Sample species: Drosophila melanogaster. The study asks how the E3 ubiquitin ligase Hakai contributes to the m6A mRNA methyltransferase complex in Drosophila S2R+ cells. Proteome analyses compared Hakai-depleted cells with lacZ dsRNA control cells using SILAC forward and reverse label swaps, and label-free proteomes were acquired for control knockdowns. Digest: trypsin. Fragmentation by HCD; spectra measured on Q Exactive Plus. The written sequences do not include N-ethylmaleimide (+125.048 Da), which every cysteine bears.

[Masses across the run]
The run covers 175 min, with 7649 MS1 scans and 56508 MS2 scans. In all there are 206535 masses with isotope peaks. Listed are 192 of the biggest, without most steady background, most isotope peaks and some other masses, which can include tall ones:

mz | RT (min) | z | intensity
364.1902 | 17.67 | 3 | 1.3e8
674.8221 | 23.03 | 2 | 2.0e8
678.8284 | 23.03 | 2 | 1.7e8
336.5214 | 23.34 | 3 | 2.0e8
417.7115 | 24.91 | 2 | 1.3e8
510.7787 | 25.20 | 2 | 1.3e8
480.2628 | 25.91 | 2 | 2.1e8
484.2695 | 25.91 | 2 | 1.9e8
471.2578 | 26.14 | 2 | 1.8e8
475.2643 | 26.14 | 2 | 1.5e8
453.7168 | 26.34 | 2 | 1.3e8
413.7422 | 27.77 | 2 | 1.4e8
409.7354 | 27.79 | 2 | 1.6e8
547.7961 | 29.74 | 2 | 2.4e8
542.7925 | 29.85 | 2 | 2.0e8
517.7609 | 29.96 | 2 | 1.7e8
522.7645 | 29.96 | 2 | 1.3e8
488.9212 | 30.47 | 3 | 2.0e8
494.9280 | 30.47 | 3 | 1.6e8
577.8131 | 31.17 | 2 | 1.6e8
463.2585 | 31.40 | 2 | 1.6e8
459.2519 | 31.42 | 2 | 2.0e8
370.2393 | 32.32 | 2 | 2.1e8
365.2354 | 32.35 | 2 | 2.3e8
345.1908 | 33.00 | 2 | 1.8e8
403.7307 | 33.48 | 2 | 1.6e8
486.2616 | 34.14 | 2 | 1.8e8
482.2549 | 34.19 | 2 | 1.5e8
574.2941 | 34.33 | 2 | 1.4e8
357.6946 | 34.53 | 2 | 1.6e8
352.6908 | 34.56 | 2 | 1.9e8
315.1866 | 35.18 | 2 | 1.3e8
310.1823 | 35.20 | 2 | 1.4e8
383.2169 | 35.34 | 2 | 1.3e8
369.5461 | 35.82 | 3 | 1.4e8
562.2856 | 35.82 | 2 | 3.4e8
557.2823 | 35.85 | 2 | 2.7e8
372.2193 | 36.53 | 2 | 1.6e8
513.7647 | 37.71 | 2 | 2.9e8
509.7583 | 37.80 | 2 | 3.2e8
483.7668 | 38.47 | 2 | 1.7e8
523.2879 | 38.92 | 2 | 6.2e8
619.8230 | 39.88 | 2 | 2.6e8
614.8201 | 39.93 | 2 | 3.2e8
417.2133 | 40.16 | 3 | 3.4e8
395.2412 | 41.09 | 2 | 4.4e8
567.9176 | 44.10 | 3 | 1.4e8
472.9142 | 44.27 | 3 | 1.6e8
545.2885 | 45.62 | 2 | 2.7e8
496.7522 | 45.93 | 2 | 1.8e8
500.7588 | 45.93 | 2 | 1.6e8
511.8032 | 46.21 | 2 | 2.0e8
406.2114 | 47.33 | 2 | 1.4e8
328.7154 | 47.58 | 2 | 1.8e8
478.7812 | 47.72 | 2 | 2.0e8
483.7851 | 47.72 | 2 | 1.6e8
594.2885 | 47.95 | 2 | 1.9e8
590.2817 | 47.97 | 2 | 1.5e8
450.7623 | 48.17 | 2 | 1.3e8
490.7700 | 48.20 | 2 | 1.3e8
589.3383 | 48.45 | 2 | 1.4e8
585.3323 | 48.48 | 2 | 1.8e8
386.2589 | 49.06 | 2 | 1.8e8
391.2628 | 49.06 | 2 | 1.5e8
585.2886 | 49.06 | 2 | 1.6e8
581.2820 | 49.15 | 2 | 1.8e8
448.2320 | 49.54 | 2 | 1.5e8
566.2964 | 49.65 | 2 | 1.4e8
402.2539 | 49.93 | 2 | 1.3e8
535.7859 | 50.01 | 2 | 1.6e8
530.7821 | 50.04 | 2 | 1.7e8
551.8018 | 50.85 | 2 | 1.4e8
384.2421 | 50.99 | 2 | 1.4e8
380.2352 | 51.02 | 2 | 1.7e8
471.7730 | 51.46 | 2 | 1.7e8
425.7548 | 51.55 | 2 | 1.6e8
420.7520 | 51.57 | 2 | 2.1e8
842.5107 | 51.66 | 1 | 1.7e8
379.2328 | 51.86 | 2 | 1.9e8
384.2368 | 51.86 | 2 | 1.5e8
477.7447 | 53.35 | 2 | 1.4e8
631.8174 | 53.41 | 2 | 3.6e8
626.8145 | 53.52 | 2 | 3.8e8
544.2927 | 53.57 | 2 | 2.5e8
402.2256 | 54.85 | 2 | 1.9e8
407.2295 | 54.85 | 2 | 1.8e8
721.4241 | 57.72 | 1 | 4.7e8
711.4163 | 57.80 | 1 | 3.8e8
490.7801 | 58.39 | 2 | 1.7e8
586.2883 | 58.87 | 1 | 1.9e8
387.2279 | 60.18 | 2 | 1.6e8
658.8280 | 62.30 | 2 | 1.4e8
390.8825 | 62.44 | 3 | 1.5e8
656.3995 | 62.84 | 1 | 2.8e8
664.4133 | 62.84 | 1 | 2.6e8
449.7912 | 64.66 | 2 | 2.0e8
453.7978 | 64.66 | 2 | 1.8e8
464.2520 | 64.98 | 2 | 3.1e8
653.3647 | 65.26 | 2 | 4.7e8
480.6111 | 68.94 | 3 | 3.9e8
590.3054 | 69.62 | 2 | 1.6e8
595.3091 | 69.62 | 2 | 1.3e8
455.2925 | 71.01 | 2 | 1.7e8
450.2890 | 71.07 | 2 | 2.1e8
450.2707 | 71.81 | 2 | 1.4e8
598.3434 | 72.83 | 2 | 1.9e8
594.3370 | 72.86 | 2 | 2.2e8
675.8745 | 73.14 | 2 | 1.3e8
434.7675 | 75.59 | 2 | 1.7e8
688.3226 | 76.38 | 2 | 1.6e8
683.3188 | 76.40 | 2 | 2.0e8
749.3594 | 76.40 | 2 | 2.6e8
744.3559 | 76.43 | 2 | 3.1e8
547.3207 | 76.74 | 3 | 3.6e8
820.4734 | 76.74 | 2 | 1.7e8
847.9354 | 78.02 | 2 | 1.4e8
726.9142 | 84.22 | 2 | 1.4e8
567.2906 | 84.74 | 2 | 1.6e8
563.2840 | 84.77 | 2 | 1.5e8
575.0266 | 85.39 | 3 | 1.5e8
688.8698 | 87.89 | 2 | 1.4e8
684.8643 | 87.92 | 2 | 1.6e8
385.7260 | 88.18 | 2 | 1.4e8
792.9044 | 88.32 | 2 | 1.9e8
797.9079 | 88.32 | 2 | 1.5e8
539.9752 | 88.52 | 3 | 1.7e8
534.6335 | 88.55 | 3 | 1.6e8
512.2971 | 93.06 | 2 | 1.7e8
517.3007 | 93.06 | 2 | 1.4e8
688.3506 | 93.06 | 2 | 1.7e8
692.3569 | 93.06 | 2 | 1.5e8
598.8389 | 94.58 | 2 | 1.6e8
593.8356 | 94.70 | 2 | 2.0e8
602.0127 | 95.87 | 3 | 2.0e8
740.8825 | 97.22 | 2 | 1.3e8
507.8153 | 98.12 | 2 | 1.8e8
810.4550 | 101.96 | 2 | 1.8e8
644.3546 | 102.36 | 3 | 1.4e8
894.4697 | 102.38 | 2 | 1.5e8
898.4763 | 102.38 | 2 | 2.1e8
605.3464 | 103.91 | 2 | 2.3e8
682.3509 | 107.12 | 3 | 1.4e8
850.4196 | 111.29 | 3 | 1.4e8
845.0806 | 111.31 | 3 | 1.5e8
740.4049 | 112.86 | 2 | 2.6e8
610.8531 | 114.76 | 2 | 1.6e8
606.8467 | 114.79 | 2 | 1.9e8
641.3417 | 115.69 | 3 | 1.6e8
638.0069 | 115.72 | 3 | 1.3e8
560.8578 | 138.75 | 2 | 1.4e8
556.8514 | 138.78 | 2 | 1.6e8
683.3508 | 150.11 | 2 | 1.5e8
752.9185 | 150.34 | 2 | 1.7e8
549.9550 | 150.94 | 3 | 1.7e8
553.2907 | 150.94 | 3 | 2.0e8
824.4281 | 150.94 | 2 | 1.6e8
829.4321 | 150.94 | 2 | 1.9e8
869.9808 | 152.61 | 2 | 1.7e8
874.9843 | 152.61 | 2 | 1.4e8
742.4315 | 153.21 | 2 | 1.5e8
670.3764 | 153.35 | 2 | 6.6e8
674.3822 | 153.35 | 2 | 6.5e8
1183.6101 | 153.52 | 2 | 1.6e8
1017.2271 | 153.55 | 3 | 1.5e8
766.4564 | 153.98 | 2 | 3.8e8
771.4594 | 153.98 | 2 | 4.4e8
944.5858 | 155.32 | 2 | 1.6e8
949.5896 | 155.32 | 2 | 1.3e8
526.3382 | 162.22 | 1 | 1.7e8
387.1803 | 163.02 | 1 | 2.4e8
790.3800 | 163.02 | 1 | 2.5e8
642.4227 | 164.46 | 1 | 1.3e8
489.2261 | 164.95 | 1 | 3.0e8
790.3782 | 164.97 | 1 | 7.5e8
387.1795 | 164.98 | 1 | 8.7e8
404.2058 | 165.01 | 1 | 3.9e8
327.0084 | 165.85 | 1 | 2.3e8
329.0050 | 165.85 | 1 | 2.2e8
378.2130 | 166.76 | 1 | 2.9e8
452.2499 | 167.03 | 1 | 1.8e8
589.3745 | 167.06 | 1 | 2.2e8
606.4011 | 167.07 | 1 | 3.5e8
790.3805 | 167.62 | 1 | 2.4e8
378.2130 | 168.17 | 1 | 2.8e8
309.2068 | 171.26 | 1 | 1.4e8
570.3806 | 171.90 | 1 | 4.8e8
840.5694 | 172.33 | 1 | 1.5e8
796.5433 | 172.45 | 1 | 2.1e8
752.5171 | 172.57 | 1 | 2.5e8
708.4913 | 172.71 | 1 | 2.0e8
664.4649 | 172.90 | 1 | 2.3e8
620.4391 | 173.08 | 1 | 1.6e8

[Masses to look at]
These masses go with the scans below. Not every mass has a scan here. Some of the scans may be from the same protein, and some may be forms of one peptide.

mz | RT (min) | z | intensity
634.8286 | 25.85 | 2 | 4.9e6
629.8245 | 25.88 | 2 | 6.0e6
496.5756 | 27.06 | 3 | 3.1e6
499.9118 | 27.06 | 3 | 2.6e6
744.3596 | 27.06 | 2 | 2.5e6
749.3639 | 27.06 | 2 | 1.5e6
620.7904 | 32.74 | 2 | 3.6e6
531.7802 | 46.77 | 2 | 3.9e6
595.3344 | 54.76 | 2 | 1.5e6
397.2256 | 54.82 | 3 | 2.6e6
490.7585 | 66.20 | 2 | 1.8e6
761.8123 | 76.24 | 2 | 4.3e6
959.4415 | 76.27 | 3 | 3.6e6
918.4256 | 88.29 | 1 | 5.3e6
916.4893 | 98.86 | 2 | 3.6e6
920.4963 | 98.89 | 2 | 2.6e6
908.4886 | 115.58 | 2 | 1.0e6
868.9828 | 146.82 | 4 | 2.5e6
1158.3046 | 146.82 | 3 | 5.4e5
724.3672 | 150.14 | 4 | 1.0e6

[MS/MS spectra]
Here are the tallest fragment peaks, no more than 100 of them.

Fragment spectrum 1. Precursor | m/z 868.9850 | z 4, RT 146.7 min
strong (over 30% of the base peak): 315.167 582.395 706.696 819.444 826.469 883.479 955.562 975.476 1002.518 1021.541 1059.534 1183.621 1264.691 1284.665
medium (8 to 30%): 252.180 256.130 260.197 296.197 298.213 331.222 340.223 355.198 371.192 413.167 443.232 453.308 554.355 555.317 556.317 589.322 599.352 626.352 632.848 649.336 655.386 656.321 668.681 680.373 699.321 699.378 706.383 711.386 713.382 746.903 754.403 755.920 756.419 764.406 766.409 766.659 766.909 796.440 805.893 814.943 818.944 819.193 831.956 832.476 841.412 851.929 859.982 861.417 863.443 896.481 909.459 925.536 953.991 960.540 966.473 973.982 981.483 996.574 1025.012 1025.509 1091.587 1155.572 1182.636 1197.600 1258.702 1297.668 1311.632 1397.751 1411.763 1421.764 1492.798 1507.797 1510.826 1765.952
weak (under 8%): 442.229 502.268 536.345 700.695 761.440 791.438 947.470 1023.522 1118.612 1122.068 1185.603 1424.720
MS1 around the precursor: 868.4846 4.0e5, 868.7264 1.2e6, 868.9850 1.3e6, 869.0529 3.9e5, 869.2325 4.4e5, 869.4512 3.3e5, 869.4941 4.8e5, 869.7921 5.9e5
Top candidate: VVPLPTEEELKANTAIPSAVFPSDHVALVADLK at M+2 (0.80) / VVPLPTEEELKAN[Deamidated]TAIPSAVFPSDHVALVADLK at M+1 (0.05)
The 1 Da shift has two readings: isotope or deamidation.
Annotated peaks (first sequence): internal-PSA at 256.130, y(2) at 260.197, b(3) at 296.197, internal-PSAV at 355.198, internal-PSAVF at 502.268, y(17) 3+ at 589.322, y(12) 2+ at 632.848, internal-PTEEEL at 699.321, y(13) 2+ at 706.383, y(14) 2+ at 755.920, y(14) 2+ iso1 at 756.419, y(15) 2+ at 791.438, y(31) 4+ at 818.944, y(31) 4+ iso1 at 819.193, y(31) 4+ iso2 at 819.444, y(24) 3+ at 826.469, y(17) 2+ at 883.479, y(29) 3+ at 1021.541, y(31) 3+ at 1091.587, y(22) 2+ at 1118.612, y(12) at 1264.691, y(13) at 1411.763, y(14) at 1510.826, y(17) at 1765.952

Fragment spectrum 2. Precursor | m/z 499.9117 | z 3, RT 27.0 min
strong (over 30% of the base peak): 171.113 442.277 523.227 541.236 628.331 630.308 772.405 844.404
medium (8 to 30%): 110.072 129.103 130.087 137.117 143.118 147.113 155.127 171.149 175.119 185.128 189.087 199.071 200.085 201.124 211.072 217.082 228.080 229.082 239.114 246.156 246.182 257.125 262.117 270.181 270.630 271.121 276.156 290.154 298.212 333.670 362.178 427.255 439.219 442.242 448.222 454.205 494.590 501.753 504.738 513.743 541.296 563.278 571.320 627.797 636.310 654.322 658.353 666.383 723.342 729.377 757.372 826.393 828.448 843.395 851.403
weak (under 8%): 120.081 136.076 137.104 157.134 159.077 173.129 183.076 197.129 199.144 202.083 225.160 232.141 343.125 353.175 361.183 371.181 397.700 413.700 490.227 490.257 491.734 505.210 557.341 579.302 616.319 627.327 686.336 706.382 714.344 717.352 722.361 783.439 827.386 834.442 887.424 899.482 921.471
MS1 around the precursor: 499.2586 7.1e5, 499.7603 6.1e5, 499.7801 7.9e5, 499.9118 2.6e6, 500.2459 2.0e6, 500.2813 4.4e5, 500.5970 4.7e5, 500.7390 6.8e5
Top candidate: HTTNSLSESNEIR[Label:13C(6)15N(4)] (0.99)
Annotated peaks: imm. H at 110.072, internal-SL-CO at 173.129, y(1) at 185.128, internal-SE-CO at 189.087, internal-SE-H2O at 199.071, internal-SL at 201.124, internal-NS at 202.083, internal-SE at 217.082, b(2) at 239.114, b(5)-H2O 2+ at 262.117, b(5) 2+ at 271.121, y(2) at 298.212, b(7)-H2O 2+ at 362.178, b(7) 2+ at 371.181, y(7)-H2O 2+ at 413.700, y(3) at 427.255, b(4) at 454.205, b(5)-H2O at 523.227, b(5) at 541.236, y(4) at 541.296, y(5) at 628.331, y(11) 2+ at 630.308, b(6)-H2O at 636.310, b(6) at 654.322, b(7)-H2O at 723.342, y(6) at 757.372, y(7)-H2O at 826.393, y(7) at 844.404

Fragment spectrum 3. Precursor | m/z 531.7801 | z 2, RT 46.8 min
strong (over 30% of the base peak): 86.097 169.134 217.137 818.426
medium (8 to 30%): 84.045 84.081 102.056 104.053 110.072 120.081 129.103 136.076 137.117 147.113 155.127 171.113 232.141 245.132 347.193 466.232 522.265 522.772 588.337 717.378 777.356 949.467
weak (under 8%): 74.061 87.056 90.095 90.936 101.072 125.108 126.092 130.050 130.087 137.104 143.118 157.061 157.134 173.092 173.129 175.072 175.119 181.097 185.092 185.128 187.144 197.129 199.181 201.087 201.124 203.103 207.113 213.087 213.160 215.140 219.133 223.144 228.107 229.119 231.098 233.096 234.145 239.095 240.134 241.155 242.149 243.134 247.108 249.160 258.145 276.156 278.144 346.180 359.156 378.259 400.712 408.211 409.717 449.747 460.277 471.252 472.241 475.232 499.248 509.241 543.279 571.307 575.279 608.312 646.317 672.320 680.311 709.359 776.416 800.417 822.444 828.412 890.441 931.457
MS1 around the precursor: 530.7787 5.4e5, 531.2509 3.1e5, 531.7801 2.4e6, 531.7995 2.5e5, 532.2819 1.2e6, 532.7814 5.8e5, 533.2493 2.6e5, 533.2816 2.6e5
Top candidate: LMTEQLAEK (0.99)
Annotated peaks: imm. T at 74.061, imm. E-H2O at 84.045, imm. K-NH3 at 84.081, imm. L/I at 86.097, imm. Q at 101.072, imm. E at 102.056, imm. M at 104.053, y(1)-H2O at 129.103, y(1)-NH3 at 130.087, y(1) at 147.113, internal-LA-CO at 157.134, internal-AE-CO at 173.092, internal-LA at 185.128, internal-AE at 201.087, internal-TE-CO at 203.103, internal-TE-H2O at 213.087, a(2) at 217.137, internal-TE at 231.098, internal-MT at 233.096, internal-QL at 242.149, b(2) at 245.132, y(2)-H2O at 258.145, y(2) at 276.156, b(3) at 346.180, y(3) at 347.193, internal-TEQ at 359.156, y(7)-H2O 2+ at 400.712, y(7) 2+ at 409.717, y(4) at 460.277, y(8)-H2O 2+ at 466.232, internal-TEQL at 472.241, y(8) 2+ at 475.232, precursor-H2O 2+ at 522.772, y(5)-NH3 at 571.307, y(5) at 588.337, y(6) at 717.378, y(7)-H2O at 800.417, y(7) at 818.426, y(8)-H2O at 931.457, y(8) at 949.467

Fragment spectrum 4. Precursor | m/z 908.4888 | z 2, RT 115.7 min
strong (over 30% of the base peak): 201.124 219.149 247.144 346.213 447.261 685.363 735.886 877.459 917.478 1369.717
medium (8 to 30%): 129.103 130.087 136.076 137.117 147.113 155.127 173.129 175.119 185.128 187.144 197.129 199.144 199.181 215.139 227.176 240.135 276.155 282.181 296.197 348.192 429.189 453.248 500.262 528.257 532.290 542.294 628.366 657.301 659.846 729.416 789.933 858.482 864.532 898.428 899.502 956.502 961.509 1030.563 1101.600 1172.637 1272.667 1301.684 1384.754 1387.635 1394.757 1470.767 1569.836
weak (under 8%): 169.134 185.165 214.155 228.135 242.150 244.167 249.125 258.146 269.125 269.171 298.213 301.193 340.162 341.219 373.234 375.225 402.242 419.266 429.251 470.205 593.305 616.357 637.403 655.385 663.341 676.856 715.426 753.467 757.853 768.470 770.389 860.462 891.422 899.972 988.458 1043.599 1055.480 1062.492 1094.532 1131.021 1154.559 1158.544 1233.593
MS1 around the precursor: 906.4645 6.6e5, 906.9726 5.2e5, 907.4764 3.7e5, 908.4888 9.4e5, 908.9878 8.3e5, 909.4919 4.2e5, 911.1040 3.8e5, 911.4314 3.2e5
Top candidate: FVVTPGNALGMTGPVVEK (0.99)
Annotated peaks: y(1)-H2O at 129.103, y(1)-NH3 at 130.087, y(1) at 147.113, internal-PV-CO at 169.134, internal-VT-CO at 173.129, internal-AL at 185.128, internal-PV at 197.129, internal-VV at 199.144, internal-VT at 201.124, a(2) at 219.149, internal-ALG at 242.150, b(2) at 247.144, y(2)-H2O at 258.146, internal-PGN at 269.125, y(2) at 276.155, internal-PVV at 296.197, internal-PGNA at 340.162, b(3) at 346.213, y(3) at 375.225, a(4) at 419.266, b(4)-H2O at 429.251, b(4) at 447.261, internal-PGNAL at 453.248, y(11)-H2O 2+ at 542.294, y(6) at 628.366, y(14) 2+ at 685.363, y(7) at 729.416, y(15) 2+ at 735.886, y(8) at 860.462, b(9) at 899.502, precursor-NH3 2+ at 899.972, y(9) at 917.478, y(10) at 1030.563, y(11) at 1101.600, y(13) at 1272.667, y(14) at 1369.717, y(15) at 1470.767, y(16) at 1569.836

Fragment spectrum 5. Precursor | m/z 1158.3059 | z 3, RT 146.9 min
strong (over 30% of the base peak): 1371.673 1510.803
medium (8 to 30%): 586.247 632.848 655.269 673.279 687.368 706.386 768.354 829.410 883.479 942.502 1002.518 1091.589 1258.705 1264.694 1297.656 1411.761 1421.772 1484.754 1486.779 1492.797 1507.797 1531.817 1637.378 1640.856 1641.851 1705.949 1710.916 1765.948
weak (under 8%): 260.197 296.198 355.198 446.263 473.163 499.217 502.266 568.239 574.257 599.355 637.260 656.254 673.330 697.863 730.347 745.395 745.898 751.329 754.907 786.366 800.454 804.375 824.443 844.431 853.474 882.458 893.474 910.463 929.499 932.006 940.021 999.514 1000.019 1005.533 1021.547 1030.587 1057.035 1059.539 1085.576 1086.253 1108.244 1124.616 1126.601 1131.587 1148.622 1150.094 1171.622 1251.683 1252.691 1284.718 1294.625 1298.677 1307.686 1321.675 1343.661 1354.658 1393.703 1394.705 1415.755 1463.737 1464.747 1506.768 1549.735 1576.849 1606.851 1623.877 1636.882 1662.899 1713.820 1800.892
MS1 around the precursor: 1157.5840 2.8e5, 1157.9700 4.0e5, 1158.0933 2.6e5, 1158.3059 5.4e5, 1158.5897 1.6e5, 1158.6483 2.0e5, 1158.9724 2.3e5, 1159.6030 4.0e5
Top candidate: VVPLPTEEELKANTAIPSAVFPSDHVALVADLK at M+2 (0.90)
Annotated peaks: y(2) at 260.197, b(3) at 296.198, internal-PSAV at 355.198, y(4) at 446.263, internal-PSAVF at 502.266, y(12) 2+ at 632.848, y(13)-NH3 2+ at 697.863, y(13) 2+ at 706.386, b(16) 2+ at 853.474, y(17) 2+ at 883.479, y(18) 2+ at 940.021, y(31) 3+ at 1091.589, y(32) 3+ at 1124.616, y(12) at 1264.694, y(13) at 1411.761, y(29) 2+ at 1531.817, y(31) 2+ at 1636.882, y(31) 2+ iso1 at 1637.378, b(32) 2+ at 1662.899, b(16) at 1705.949, y(17) at 1765.948

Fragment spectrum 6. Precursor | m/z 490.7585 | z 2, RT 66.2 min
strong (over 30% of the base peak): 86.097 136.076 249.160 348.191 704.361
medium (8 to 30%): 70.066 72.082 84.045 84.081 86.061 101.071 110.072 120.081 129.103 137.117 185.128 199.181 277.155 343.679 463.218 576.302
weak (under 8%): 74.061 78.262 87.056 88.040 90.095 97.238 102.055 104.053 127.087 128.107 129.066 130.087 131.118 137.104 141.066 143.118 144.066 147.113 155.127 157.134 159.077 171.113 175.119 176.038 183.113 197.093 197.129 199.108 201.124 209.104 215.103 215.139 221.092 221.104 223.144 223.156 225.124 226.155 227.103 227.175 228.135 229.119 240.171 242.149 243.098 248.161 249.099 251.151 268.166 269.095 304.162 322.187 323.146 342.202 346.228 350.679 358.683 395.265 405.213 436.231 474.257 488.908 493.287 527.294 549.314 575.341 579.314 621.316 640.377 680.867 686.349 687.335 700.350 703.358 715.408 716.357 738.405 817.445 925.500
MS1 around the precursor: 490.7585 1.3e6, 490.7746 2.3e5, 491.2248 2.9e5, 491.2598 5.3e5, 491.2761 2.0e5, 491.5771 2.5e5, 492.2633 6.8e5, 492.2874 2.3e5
Top candidate: YLQIDYR[Label:13C(6)15N(4)] (0.99)
Annotated peaks: imm. Q-NH3 at 84.045, imm. L/I at 86.097, imm. D at 88.040, imm. Q at 101.071, imm. Y at 136.076, y(1) at 185.128, internal-ID-CO at 201.124, internal-ID at 229.119, internal-LQ at 242.149, a(2) at 249.160, b(2) at 277.155, y(5)-H2O 2+ at 343.679, y(2) at 348.191, b(3) at 405.213, y(3) at 463.218, y(4) at 576.302, y(5)-H2O at 686.349, y(5)-NH3 at 687.335, y(5) at 704.361, y(6) at 817.445

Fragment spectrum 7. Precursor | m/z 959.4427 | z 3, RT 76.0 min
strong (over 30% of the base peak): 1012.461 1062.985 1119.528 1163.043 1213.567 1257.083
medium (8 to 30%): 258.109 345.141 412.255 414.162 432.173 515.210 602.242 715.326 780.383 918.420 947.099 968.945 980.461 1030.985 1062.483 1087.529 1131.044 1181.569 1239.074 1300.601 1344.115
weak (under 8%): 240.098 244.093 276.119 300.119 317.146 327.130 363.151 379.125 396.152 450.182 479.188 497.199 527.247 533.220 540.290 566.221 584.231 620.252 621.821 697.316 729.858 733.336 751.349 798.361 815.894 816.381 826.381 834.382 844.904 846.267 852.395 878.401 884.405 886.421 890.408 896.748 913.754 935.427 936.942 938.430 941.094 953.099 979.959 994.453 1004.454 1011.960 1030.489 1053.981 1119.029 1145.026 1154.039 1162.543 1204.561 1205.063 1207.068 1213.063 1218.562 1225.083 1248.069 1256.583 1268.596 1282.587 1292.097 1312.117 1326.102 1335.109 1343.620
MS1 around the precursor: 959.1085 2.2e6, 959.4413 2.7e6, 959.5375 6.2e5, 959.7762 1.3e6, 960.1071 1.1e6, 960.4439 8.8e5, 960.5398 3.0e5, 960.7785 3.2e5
Top candidate: no peptide assigned

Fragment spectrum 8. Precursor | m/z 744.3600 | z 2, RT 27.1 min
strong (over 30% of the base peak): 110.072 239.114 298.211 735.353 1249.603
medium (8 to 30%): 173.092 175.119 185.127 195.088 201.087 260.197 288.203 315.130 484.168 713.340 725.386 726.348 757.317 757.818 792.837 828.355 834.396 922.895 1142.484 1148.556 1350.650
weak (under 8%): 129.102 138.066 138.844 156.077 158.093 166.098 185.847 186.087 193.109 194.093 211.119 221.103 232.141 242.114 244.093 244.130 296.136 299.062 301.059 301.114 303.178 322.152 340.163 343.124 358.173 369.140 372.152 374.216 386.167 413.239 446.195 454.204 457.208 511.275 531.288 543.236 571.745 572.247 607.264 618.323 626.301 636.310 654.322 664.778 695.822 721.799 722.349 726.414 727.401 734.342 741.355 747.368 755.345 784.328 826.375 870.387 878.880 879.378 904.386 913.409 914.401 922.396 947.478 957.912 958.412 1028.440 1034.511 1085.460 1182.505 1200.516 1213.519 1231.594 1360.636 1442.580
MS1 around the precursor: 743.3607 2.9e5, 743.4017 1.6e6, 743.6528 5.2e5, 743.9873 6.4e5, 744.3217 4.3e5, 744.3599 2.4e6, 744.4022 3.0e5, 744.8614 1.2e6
Compared with scan 2, the neutral mass is about 10.01 Da lighter. Recurring here: scan 2's b(2), b(4) and b(6). Moved by the same mass: scan 2's y(1) to 175.119, y(2) to 288.203, y(4) to 531.288, y(5) to 618.323, y(6) to 747.368.
Top candidate: HTTNSLSESNEIR (0.99)
Annotated peaks: imm. H at 110.072, y(1)-NH3 at 158.093, y(1) at 175.119, a(2) at 211.119, b(2)-H2O at 221.103, b(2) at 239.114, internal-NE at 244.093, y(2) at 288.203, b(3)-H2O at 322.152, b(3) at 340.163, b(4) at 454.204, y(4) at 531.288, y(5) at 618.323, b(6)-H2O at 636.310, b(6) at 654.322, precursor-H2O 2+ at 735.353, b(7) at 741.355, y(6) at 747.368, y(7) at 834.396, b(8) at 870.387, y(8) at 947.478, y(9) at 1034.511, y(10) at 1148.556, b(11)-H2O at 1182.505, b(11) at 1200.516, y(11)-H2O at 1231.594, y(11) at 1249.603, y(12) at 1350.650

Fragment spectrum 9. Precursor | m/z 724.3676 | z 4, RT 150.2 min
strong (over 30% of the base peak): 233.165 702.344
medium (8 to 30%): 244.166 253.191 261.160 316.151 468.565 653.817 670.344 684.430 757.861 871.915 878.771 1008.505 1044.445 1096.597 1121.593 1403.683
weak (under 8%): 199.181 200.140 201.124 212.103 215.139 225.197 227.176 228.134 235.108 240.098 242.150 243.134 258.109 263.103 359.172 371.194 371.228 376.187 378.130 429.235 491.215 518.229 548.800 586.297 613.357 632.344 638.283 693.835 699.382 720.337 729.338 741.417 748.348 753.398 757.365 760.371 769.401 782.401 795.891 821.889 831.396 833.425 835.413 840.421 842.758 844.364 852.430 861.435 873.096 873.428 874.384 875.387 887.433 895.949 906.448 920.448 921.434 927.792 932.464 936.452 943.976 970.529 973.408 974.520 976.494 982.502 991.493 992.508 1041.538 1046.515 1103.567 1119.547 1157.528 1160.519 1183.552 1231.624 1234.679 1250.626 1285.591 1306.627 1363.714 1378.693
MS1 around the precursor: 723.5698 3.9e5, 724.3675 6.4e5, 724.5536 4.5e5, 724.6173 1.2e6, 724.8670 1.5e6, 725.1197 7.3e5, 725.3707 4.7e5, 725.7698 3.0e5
Top candidate: IFDFDLKEILEQPPYNYHGIM[Oxidation]APK (0.99)
Annotated peaks: internal-IL-CO at 199.181, internal-EI-CO at 215.139, internal-IL at 227.176, a(2) at 233.165, internal-FD-CO at 235.108, internal-EQ-H2O at 240.098, internal-EI at 243.134, y(2) at 244.166, internal-EQ at 258.109, b(2) at 261.160, internal-FD at 263.103, internal-LEQ at 371.194, internal-LKE at 371.228, b(3) at 376.187, internal-DFD at 378.130, y(12) 3+ at 468.565, internal-DFDL at 491.215, y(6) at 632.344, b(5) at 638.283, y(11) 2+ at 653.817, y(12)-CH4SO 2+ at 670.344, y(12)-NH3 2+ at 693.835, y(12) 2+ at 702.344, y(13)-NH3 2+ at 757.861, y(7) at 769.401, y(14)-H2O 2+ at 821.889, y(21) 3+ at 840.421, y(22) 3+ at 878.771, y(15) 2+ at 887.433, y(23) 3+ at 927.792, y(8) at 932.464, y(16) 2+ at 943.976, b(8) at 1008.505, y(9) at 1046.515, b(9) at 1121.593, b(10) at 1234.679, y(11) at 1306.627, b(11) at 1363.714, y(12) at 1403.683

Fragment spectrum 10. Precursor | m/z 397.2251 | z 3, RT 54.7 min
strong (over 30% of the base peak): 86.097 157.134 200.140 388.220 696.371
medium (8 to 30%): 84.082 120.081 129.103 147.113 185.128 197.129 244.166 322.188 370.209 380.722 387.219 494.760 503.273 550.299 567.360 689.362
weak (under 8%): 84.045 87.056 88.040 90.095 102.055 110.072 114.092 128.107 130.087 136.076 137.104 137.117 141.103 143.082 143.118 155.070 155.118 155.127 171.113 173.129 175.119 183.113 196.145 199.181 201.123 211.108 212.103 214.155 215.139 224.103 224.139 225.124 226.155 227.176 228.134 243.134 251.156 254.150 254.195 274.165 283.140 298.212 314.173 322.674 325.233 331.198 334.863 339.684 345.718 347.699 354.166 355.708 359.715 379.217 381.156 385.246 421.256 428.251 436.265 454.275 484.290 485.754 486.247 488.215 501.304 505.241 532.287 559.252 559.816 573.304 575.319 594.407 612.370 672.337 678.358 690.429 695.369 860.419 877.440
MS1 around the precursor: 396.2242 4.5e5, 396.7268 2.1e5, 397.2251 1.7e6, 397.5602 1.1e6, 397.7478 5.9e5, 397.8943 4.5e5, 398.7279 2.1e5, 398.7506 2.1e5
Top candidate: AIKDFNIGSPK (0.99)
Annotated peaks: imm. K-NH3 at 84.082, imm. L/I at 86.097, imm. N at 87.056, imm. D at 88.040, imm. F at 120.081, y(1)-H2O at 129.103, y(1)-NH3 at 130.087, internal-IG-CO at 143.118, y(1) at 147.113, a(2) at 157.134, internal-IG at 171.113, b(2) at 185.128, internal-NI-CO at 200.140, y(2)-H2O at 226.155, internal-NI at 228.134, y(2) at 244.166, y(5) 2+ at 251.156, y(3)-NH3 at 314.173, y(3) at 331.198, y(4)-H2O at 370.209, y(4) at 388.220, b(4) at 428.251, y(9)-NH3 2+ at 494.760, y(5) at 501.304, y(9) 2+ at 503.273, internal-KDFN at 505.241, y(10) 2+ at 559.816, b(5) at 575.319, b(6)-NH3 at 672.337, b(6) at 689.362, y(8)-NH3 at 860.419, y(8) at 877.440

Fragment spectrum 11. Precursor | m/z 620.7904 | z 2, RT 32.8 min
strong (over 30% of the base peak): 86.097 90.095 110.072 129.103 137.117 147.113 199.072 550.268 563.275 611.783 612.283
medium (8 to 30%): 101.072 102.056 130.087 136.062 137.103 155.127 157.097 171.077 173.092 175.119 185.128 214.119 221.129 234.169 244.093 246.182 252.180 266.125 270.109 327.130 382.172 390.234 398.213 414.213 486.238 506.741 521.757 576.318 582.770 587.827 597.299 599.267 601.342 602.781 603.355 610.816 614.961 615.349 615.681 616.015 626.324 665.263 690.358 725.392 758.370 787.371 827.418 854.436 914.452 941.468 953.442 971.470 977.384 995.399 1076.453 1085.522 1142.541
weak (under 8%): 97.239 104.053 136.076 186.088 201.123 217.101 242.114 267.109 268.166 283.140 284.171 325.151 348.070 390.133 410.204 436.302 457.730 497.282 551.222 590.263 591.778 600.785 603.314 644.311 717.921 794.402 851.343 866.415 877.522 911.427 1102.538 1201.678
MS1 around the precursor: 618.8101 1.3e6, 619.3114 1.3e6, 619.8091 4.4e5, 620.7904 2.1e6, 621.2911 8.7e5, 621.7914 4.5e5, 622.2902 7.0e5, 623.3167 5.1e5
Top candidate: no peptide assigned

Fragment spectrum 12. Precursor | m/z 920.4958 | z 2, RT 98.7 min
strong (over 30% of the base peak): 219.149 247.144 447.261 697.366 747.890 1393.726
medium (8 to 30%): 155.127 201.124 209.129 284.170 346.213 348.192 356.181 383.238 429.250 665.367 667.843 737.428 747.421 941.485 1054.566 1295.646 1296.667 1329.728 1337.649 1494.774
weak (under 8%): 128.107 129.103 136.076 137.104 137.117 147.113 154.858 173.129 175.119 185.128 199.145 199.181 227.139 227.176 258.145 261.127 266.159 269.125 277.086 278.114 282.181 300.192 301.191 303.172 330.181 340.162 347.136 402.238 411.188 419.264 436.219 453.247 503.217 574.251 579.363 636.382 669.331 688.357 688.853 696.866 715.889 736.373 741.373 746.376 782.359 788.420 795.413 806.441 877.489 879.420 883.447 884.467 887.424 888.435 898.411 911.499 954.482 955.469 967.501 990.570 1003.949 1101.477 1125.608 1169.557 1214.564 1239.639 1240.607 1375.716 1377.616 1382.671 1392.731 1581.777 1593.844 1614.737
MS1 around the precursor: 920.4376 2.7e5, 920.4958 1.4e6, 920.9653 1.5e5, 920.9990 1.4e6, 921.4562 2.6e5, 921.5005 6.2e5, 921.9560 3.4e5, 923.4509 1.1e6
Relative to scan 4, this peptide measures about 24.01 Da heavier. The peaks in common include that scan's b(2), b(3) and b(4). Moved by the same mass: scan 4's y(8) to 884.467, y(9) to 941.485, y(10) to 1054.566, y(11) to 1125.608, y(13) to 1296.667.
Top candidate: FVVTPGNALGM[Oxidation]TGPVVEK[Label:13C(6)15N(2)] (0.99)
Annotated peaks: y(1)-H2O at 137.117, y(1) at 155.127, internal-VT-CO at 173.129, internal-AL at 185.128, internal-VV at 199.145, internal-VT at 201.124, a(2) at 219.149, b(2) at 247.144, y(2)-H2O at 266.159, internal-PGN at 269.125, internal-VVT-H2O at 282.181, y(2) at 284.170, internal-VVT at 300.192, internal-PGNA at 340.162, b(3) at 346.213, y(3) at 383.238, a(4) at 419.264, b(4)-H2O at 429.250, b(4) at 447.261, internal-PGNAL at 453.247, y(5) at 579.363, y(6) at 636.382, y(14)-CH4SO 2+ at 665.367, y(14)-H2O 2+ at 688.357, y(14)-NH3 2+ at 688.853, y(14) 2+ at 697.366, y(15)-CH4SO 2+ at 715.889, y(7) at 737.428, y(15) 2+ at 747.890, y(16)-H2O 2+ at 788.420, y(9)-CH4SO at 877.489, y(8) at 884.467, y(9) at 941.485, y(10)-CH4SO at 990.570, y(10) at 1054.566, y(11) at 1125.608, y(13) at 1296.667, y(14)-CH4SO at 1329.728, y(14)-H2O at 1375.716, y(14) at 1393.726, y(15) at 1494.774, y(16) at 1593.844

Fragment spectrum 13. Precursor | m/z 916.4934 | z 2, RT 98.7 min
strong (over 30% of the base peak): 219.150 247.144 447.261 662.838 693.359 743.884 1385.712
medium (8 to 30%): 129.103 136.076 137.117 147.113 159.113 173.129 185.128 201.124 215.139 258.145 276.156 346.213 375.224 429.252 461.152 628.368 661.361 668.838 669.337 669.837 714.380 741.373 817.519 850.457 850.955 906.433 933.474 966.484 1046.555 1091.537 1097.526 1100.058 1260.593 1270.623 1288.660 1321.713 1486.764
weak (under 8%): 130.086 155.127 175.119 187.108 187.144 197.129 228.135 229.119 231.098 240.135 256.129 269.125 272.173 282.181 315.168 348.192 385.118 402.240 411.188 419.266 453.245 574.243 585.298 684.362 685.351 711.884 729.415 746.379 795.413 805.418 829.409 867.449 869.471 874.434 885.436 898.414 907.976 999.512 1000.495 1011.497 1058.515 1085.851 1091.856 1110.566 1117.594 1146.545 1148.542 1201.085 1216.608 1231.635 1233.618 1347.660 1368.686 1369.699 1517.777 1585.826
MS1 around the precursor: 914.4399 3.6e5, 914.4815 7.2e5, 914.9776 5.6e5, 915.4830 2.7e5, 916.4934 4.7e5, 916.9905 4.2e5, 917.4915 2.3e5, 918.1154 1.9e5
Relative to scan 12, the neutral mass is about 8.00 Da lighter. The peaks in common include scan 12's b(2), b(3) and b(4). Moved by the same mass: that scan's y(3) to 375.224, y(6) to 628.368, y(7) to 729.415, y(9) to 933.474, y(10) to 1046.555.
Top candidate: FVVTPGNALGM[Oxidation]TGPVVEK (0.90)
Annotated peaks: y(1)-H2O at 129.103, y(1)-NH3 at 130.086, y(1) at 147.113, internal-VT-CO at 173.129, internal-AL at 185.128, internal-PV at 197.129, internal-VT at 201.124, a(2) at 219.150, internal-VE at 229.119, b(2) at 247.144, internal-TPG at 256.129, y(2)-H2O at 258.145, internal-PGN at 269.125, y(2) at 276.156, b(3) at 346.213, y(3) at 375.224, a(4) at 419.266, b(4)-H2O at 429.252, b(4) at 447.261, internal-PGNAL at 453.245, y(6) at 628.368, y(14)-CH4SO 2+ at 661.361, y(14) 2+ at 693.359, y(15)-CH4SO 2+ at 711.884, y(7) at 729.415, y(15) 2+ at 743.884, y(9)-CH4SO at 869.471, precursor-NH3 2+ at 907.976, y(9) at 933.474, y(10) at 1046.555, y(11) at 1117.594, y(12) at 1231.635, y(13) at 1288.660, y(14)-CH4SO at 1321.713, y(14)-NH3 at 1368.686, y(14)-NH3 iso1 at 1369.699, y(14) at 1385.712, y(15) at 1486.764, y(16) at 1585.826

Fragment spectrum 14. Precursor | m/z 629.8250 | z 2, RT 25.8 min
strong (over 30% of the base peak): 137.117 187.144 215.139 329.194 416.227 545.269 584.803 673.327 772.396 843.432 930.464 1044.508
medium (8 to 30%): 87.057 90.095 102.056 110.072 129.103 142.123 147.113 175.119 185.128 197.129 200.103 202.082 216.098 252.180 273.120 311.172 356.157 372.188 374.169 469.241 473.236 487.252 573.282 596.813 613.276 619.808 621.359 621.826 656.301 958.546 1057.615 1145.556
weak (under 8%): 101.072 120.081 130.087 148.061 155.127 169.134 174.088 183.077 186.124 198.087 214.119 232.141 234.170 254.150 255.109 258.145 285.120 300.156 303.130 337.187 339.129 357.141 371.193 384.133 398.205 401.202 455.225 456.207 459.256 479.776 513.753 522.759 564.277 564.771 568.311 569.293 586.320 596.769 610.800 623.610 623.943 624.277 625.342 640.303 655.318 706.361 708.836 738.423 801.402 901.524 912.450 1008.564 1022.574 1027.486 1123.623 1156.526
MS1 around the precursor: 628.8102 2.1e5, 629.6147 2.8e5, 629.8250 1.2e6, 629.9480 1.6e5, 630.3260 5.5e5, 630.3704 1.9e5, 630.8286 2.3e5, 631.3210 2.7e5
Top candidate: ITNSAVQESPGR (0.99)
Annotated peaks: imm. N at 87.057, imm. Q at 101.072, imm. E at 102.056, internal-NS-CO at 174.088, y(1) at 175.119, a(2) at 187.144, b(2)-H2O at 197.129, internal-TN-H2O at 198.087, internal-NS at 202.082, b(2) at 215.139, internal-TN at 216.098, y(2) at 232.141, internal-NSA-H2O at 255.109, internal-SAV at 258.145, internal-NSA at 273.120, internal-TNS-H2O at 285.120, internal-TNS at 303.130, b(3)-H2O at 311.172, y(3) at 329.194, internal-NSAV at 372.188, internal-TNSA at 374.169, b(4)-H2O at 398.205, y(4) at 416.227, a(5) at 459.256, b(5)-H2O at 469.241, b(5) at 487.252, y(10)-H2O 2+ at 513.753, y(10) 2+ at 522.759, y(5) at 545.269, y(11)-H2O 2+ at 564.277, y(11)-NH3 2+ at 564.771, b(6)-H2O at 568.311, b(6)-NH3 at 569.293, y(11) 2+ at 573.282, b(6) at 586.320, y(6)-H2O at 655.318, y(6)-NH3 at 656.301, y(6) at 673.327, y(7) at 772.396, b(9)-H2O at 912.450, y(10) at 1044.508, y(11) at 1145.556

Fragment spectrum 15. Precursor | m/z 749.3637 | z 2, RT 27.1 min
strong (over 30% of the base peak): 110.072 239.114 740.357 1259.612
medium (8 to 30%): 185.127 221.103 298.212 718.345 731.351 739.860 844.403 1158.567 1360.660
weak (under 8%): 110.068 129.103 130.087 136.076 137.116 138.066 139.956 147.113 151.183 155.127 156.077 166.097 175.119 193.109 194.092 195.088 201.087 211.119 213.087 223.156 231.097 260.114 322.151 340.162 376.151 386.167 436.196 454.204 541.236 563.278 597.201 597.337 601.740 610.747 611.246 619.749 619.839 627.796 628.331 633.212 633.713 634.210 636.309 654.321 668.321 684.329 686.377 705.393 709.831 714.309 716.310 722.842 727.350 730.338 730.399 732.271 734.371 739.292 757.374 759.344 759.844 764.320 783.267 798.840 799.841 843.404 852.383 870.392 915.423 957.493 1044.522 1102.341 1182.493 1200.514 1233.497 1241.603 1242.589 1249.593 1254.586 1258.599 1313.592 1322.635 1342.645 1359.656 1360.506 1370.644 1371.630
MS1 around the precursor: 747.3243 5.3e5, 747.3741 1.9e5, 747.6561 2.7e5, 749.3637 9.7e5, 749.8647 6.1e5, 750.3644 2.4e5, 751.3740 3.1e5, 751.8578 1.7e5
Same neutral mass as scan 2, at another charge and at about the same time. Recurring here: that scan's b(4), b(5), b(6), y(1), y(2), y(5), y(6) and y(7).
Top candidate: HTTNSLSESNEIR[Label:13C(6)15N(4)] (0.99)
Annotated peaks: imm. H at 110.072, y(1) at 185.127, a(2) at 211.119, b(2)-H2O at 221.103, b(2) at 239.114, y(2) at 298.212, b(3)-H2O at 322.151, b(3) at 340.162, b(4)-H2O at 436.196, b(4) at 454.204, b(5) at 541.236, y(5) at 628.331, b(6)-H2O at 636.309, b(6) at 654.321, precursor-H2O 2+ at 740.357, y(6) at 757.374, y(7) at 844.403, b(8)-H2O at 852.383, b(8) at 870.392, y(8) at 957.493, y(9) at 1044.522, y(10) at 1158.567, b(11)-H2O at 1182.493, b(11) at 1200.514, y(11)-H2O at 1241.603, y(11)-NH3 at 1242.589, y(11) at 1259.612, b(12) at 1313.592, y(12)-H2O at 1342.645, y(12) at 1360.660

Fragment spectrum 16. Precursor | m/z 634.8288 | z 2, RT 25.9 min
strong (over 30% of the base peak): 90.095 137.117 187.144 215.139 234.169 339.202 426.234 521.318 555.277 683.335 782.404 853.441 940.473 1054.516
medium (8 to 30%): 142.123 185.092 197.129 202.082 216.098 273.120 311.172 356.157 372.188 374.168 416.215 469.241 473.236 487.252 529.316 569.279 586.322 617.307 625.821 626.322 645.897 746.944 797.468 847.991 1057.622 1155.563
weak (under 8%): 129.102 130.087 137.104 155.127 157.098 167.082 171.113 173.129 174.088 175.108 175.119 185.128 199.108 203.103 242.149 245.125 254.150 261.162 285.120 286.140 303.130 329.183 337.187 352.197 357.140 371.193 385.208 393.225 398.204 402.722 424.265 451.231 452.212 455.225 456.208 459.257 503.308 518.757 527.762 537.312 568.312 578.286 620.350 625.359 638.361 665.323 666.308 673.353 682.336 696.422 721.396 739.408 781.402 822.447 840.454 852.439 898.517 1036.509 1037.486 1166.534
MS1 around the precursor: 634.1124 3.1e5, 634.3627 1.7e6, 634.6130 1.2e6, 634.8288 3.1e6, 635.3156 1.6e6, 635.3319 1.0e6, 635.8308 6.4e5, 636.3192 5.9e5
Compared with scan 14, the neutral mass is about 10.01 Da heavier. The peaks in common include scan 14's b(2), b(5) and b(6). Moved by the same mass: scan 14's y(1) to 185.128, y(2) to 242.149, y(3) to 339.202, y(4) to 426.234, y(5) to 555.277.
Top candidate: ITNSAVQESPGR[Label:13C(6)15N(4)] (0.99)
Annotated peaks: internal-SP-CO at 157.098, internal-SP-H2O at 167.082, internal-AV at 171.113, internal-NS-CO at 174.088, internal-SP at 185.092, y(1) at 185.128, a(2) at 187.144, b(2)-H2O at 197.129, internal-NS at 202.082, b(2) at 215.139, internal-TN at 216.098, y(2) at 242.149, internal-NSA at 273.120, internal-TNS-H2O at 285.120, internal-TNS at 303.130, b(3)-H2O at 311.172, b(3) at 329.183, y(3) at 339.202, internal-NSAV at 372.188, internal-TNSA at 374.168, b(4)-H2O at 398.204, b(4) at 416.215, y(4) at 426.234, a(5) at 459.257, b(5)-H2O at 469.241, b(5) at 487.252, y(10)-H2O 2+ at 518.757, y(10) 2+ at 527.762, y(5) at 555.277, b(6)-H2O at 568.312, y(11)-H2O 2+ at 569.279, y(11) 2+ at 578.286, b(6) at 586.322, precursor-H2O 2+ at 625.821, precursor-H2O 2+ iso1 at 626.322, y(6)-H2O at 665.323, y(6)-NH3 at 666.308, y(6) at 683.335, y(7) at 782.404, y(8) at 853.441, y(9) at 940.473, y(10)-H2O at 1036.509, y(10)-NH3 at 1037.486, y(10) at 1054.516, y(11) at 1155.563

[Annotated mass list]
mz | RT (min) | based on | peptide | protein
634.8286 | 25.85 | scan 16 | ITNSAVQESPGR[Label:13C(6)15N(4)] | 2',5'-phosphodiesterase 12 (Q8T471)
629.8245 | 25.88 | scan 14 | ITNSAVQESPGR | 2',5'-phosphodiesterase 12 (Q8T471)
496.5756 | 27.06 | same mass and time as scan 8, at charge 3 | HTTNSLSESNEIR | 2',5'-phosphodiesterase 12 (Q8T471)
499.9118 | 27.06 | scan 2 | HTTNSLSESNEIR[Label:13C(6)15N(4)] | 2',5'-phosphodiesterase 12 (Q8T471)
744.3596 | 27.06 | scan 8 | HTTNSLSESNEIR | 2',5'-phosphodiesterase 12 (Q8T471)
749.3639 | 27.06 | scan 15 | HTTNSLSESNEIR[Label:13C(6)15N(4)] | 2',5'-phosphodiesterase 12 (Q8T471)
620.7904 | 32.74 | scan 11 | unknown | -
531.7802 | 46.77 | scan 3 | LMTEQLAEK | 2',5'-phosphodiesterase 12 (Q8T471)
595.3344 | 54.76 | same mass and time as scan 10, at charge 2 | AIKDFNIGSPK | 2',5'-phosphodiesterase 12 (Q8T471)
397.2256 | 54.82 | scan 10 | AIKDFNIGSPK | 2',5'-phosphodiesterase 12 (Q8T471)
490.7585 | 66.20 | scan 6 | YLQIDYR[Label:13C(6)15N(4)] | 2',5'-phosphodiesterase 12 (Q8T471)
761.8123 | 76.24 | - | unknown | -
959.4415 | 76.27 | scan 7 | unknown | -
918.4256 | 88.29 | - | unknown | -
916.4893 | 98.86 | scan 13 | FVVTPGNALGM[Oxidation]TGPVVEK | 2',5'-phosphodiesterase 12 (Q8T471)
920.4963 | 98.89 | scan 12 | FVVTPGNALGM[Oxidation]TGPVVEK[Label:13C(6)15N(2)] | 2',5'-phosphodiesterase 12 (Q8T471)
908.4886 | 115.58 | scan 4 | FVVTPGNALGMTGPVVEK | 2',5'-phosphodiesterase 12 (Q8T471)
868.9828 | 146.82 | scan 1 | VVPLPTEEELKANTAIPSAVFPSDHVALVADLK at M+2 (uncertain) | 2',5'-phosphodiesterase 12 (Q8T471)
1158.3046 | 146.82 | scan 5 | VVPLPTEEELKANTAIPSAVFPSDHVALVADLK at M+2 | 2',5'-phosphodiesterase 12 (Q8T471)
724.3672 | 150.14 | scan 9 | IFDFDLKEILEQPPYNYHGIM[Oxidation]APK | 2',5'-phosphodiesterase 12 (Q8T471)

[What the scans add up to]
- Scans 1, 2, 3, 4, 5, 6, 8, 9, 10, 12, 13, 14, 15 and 16: 8 peptides of 2',5'-phosphodiesterase 12 (CG31759, Q8T471). These scans cover residues 227-256, 265-277, 306-312, 337-360, 469-479, 500-508 and 567-599 of its 603 residues.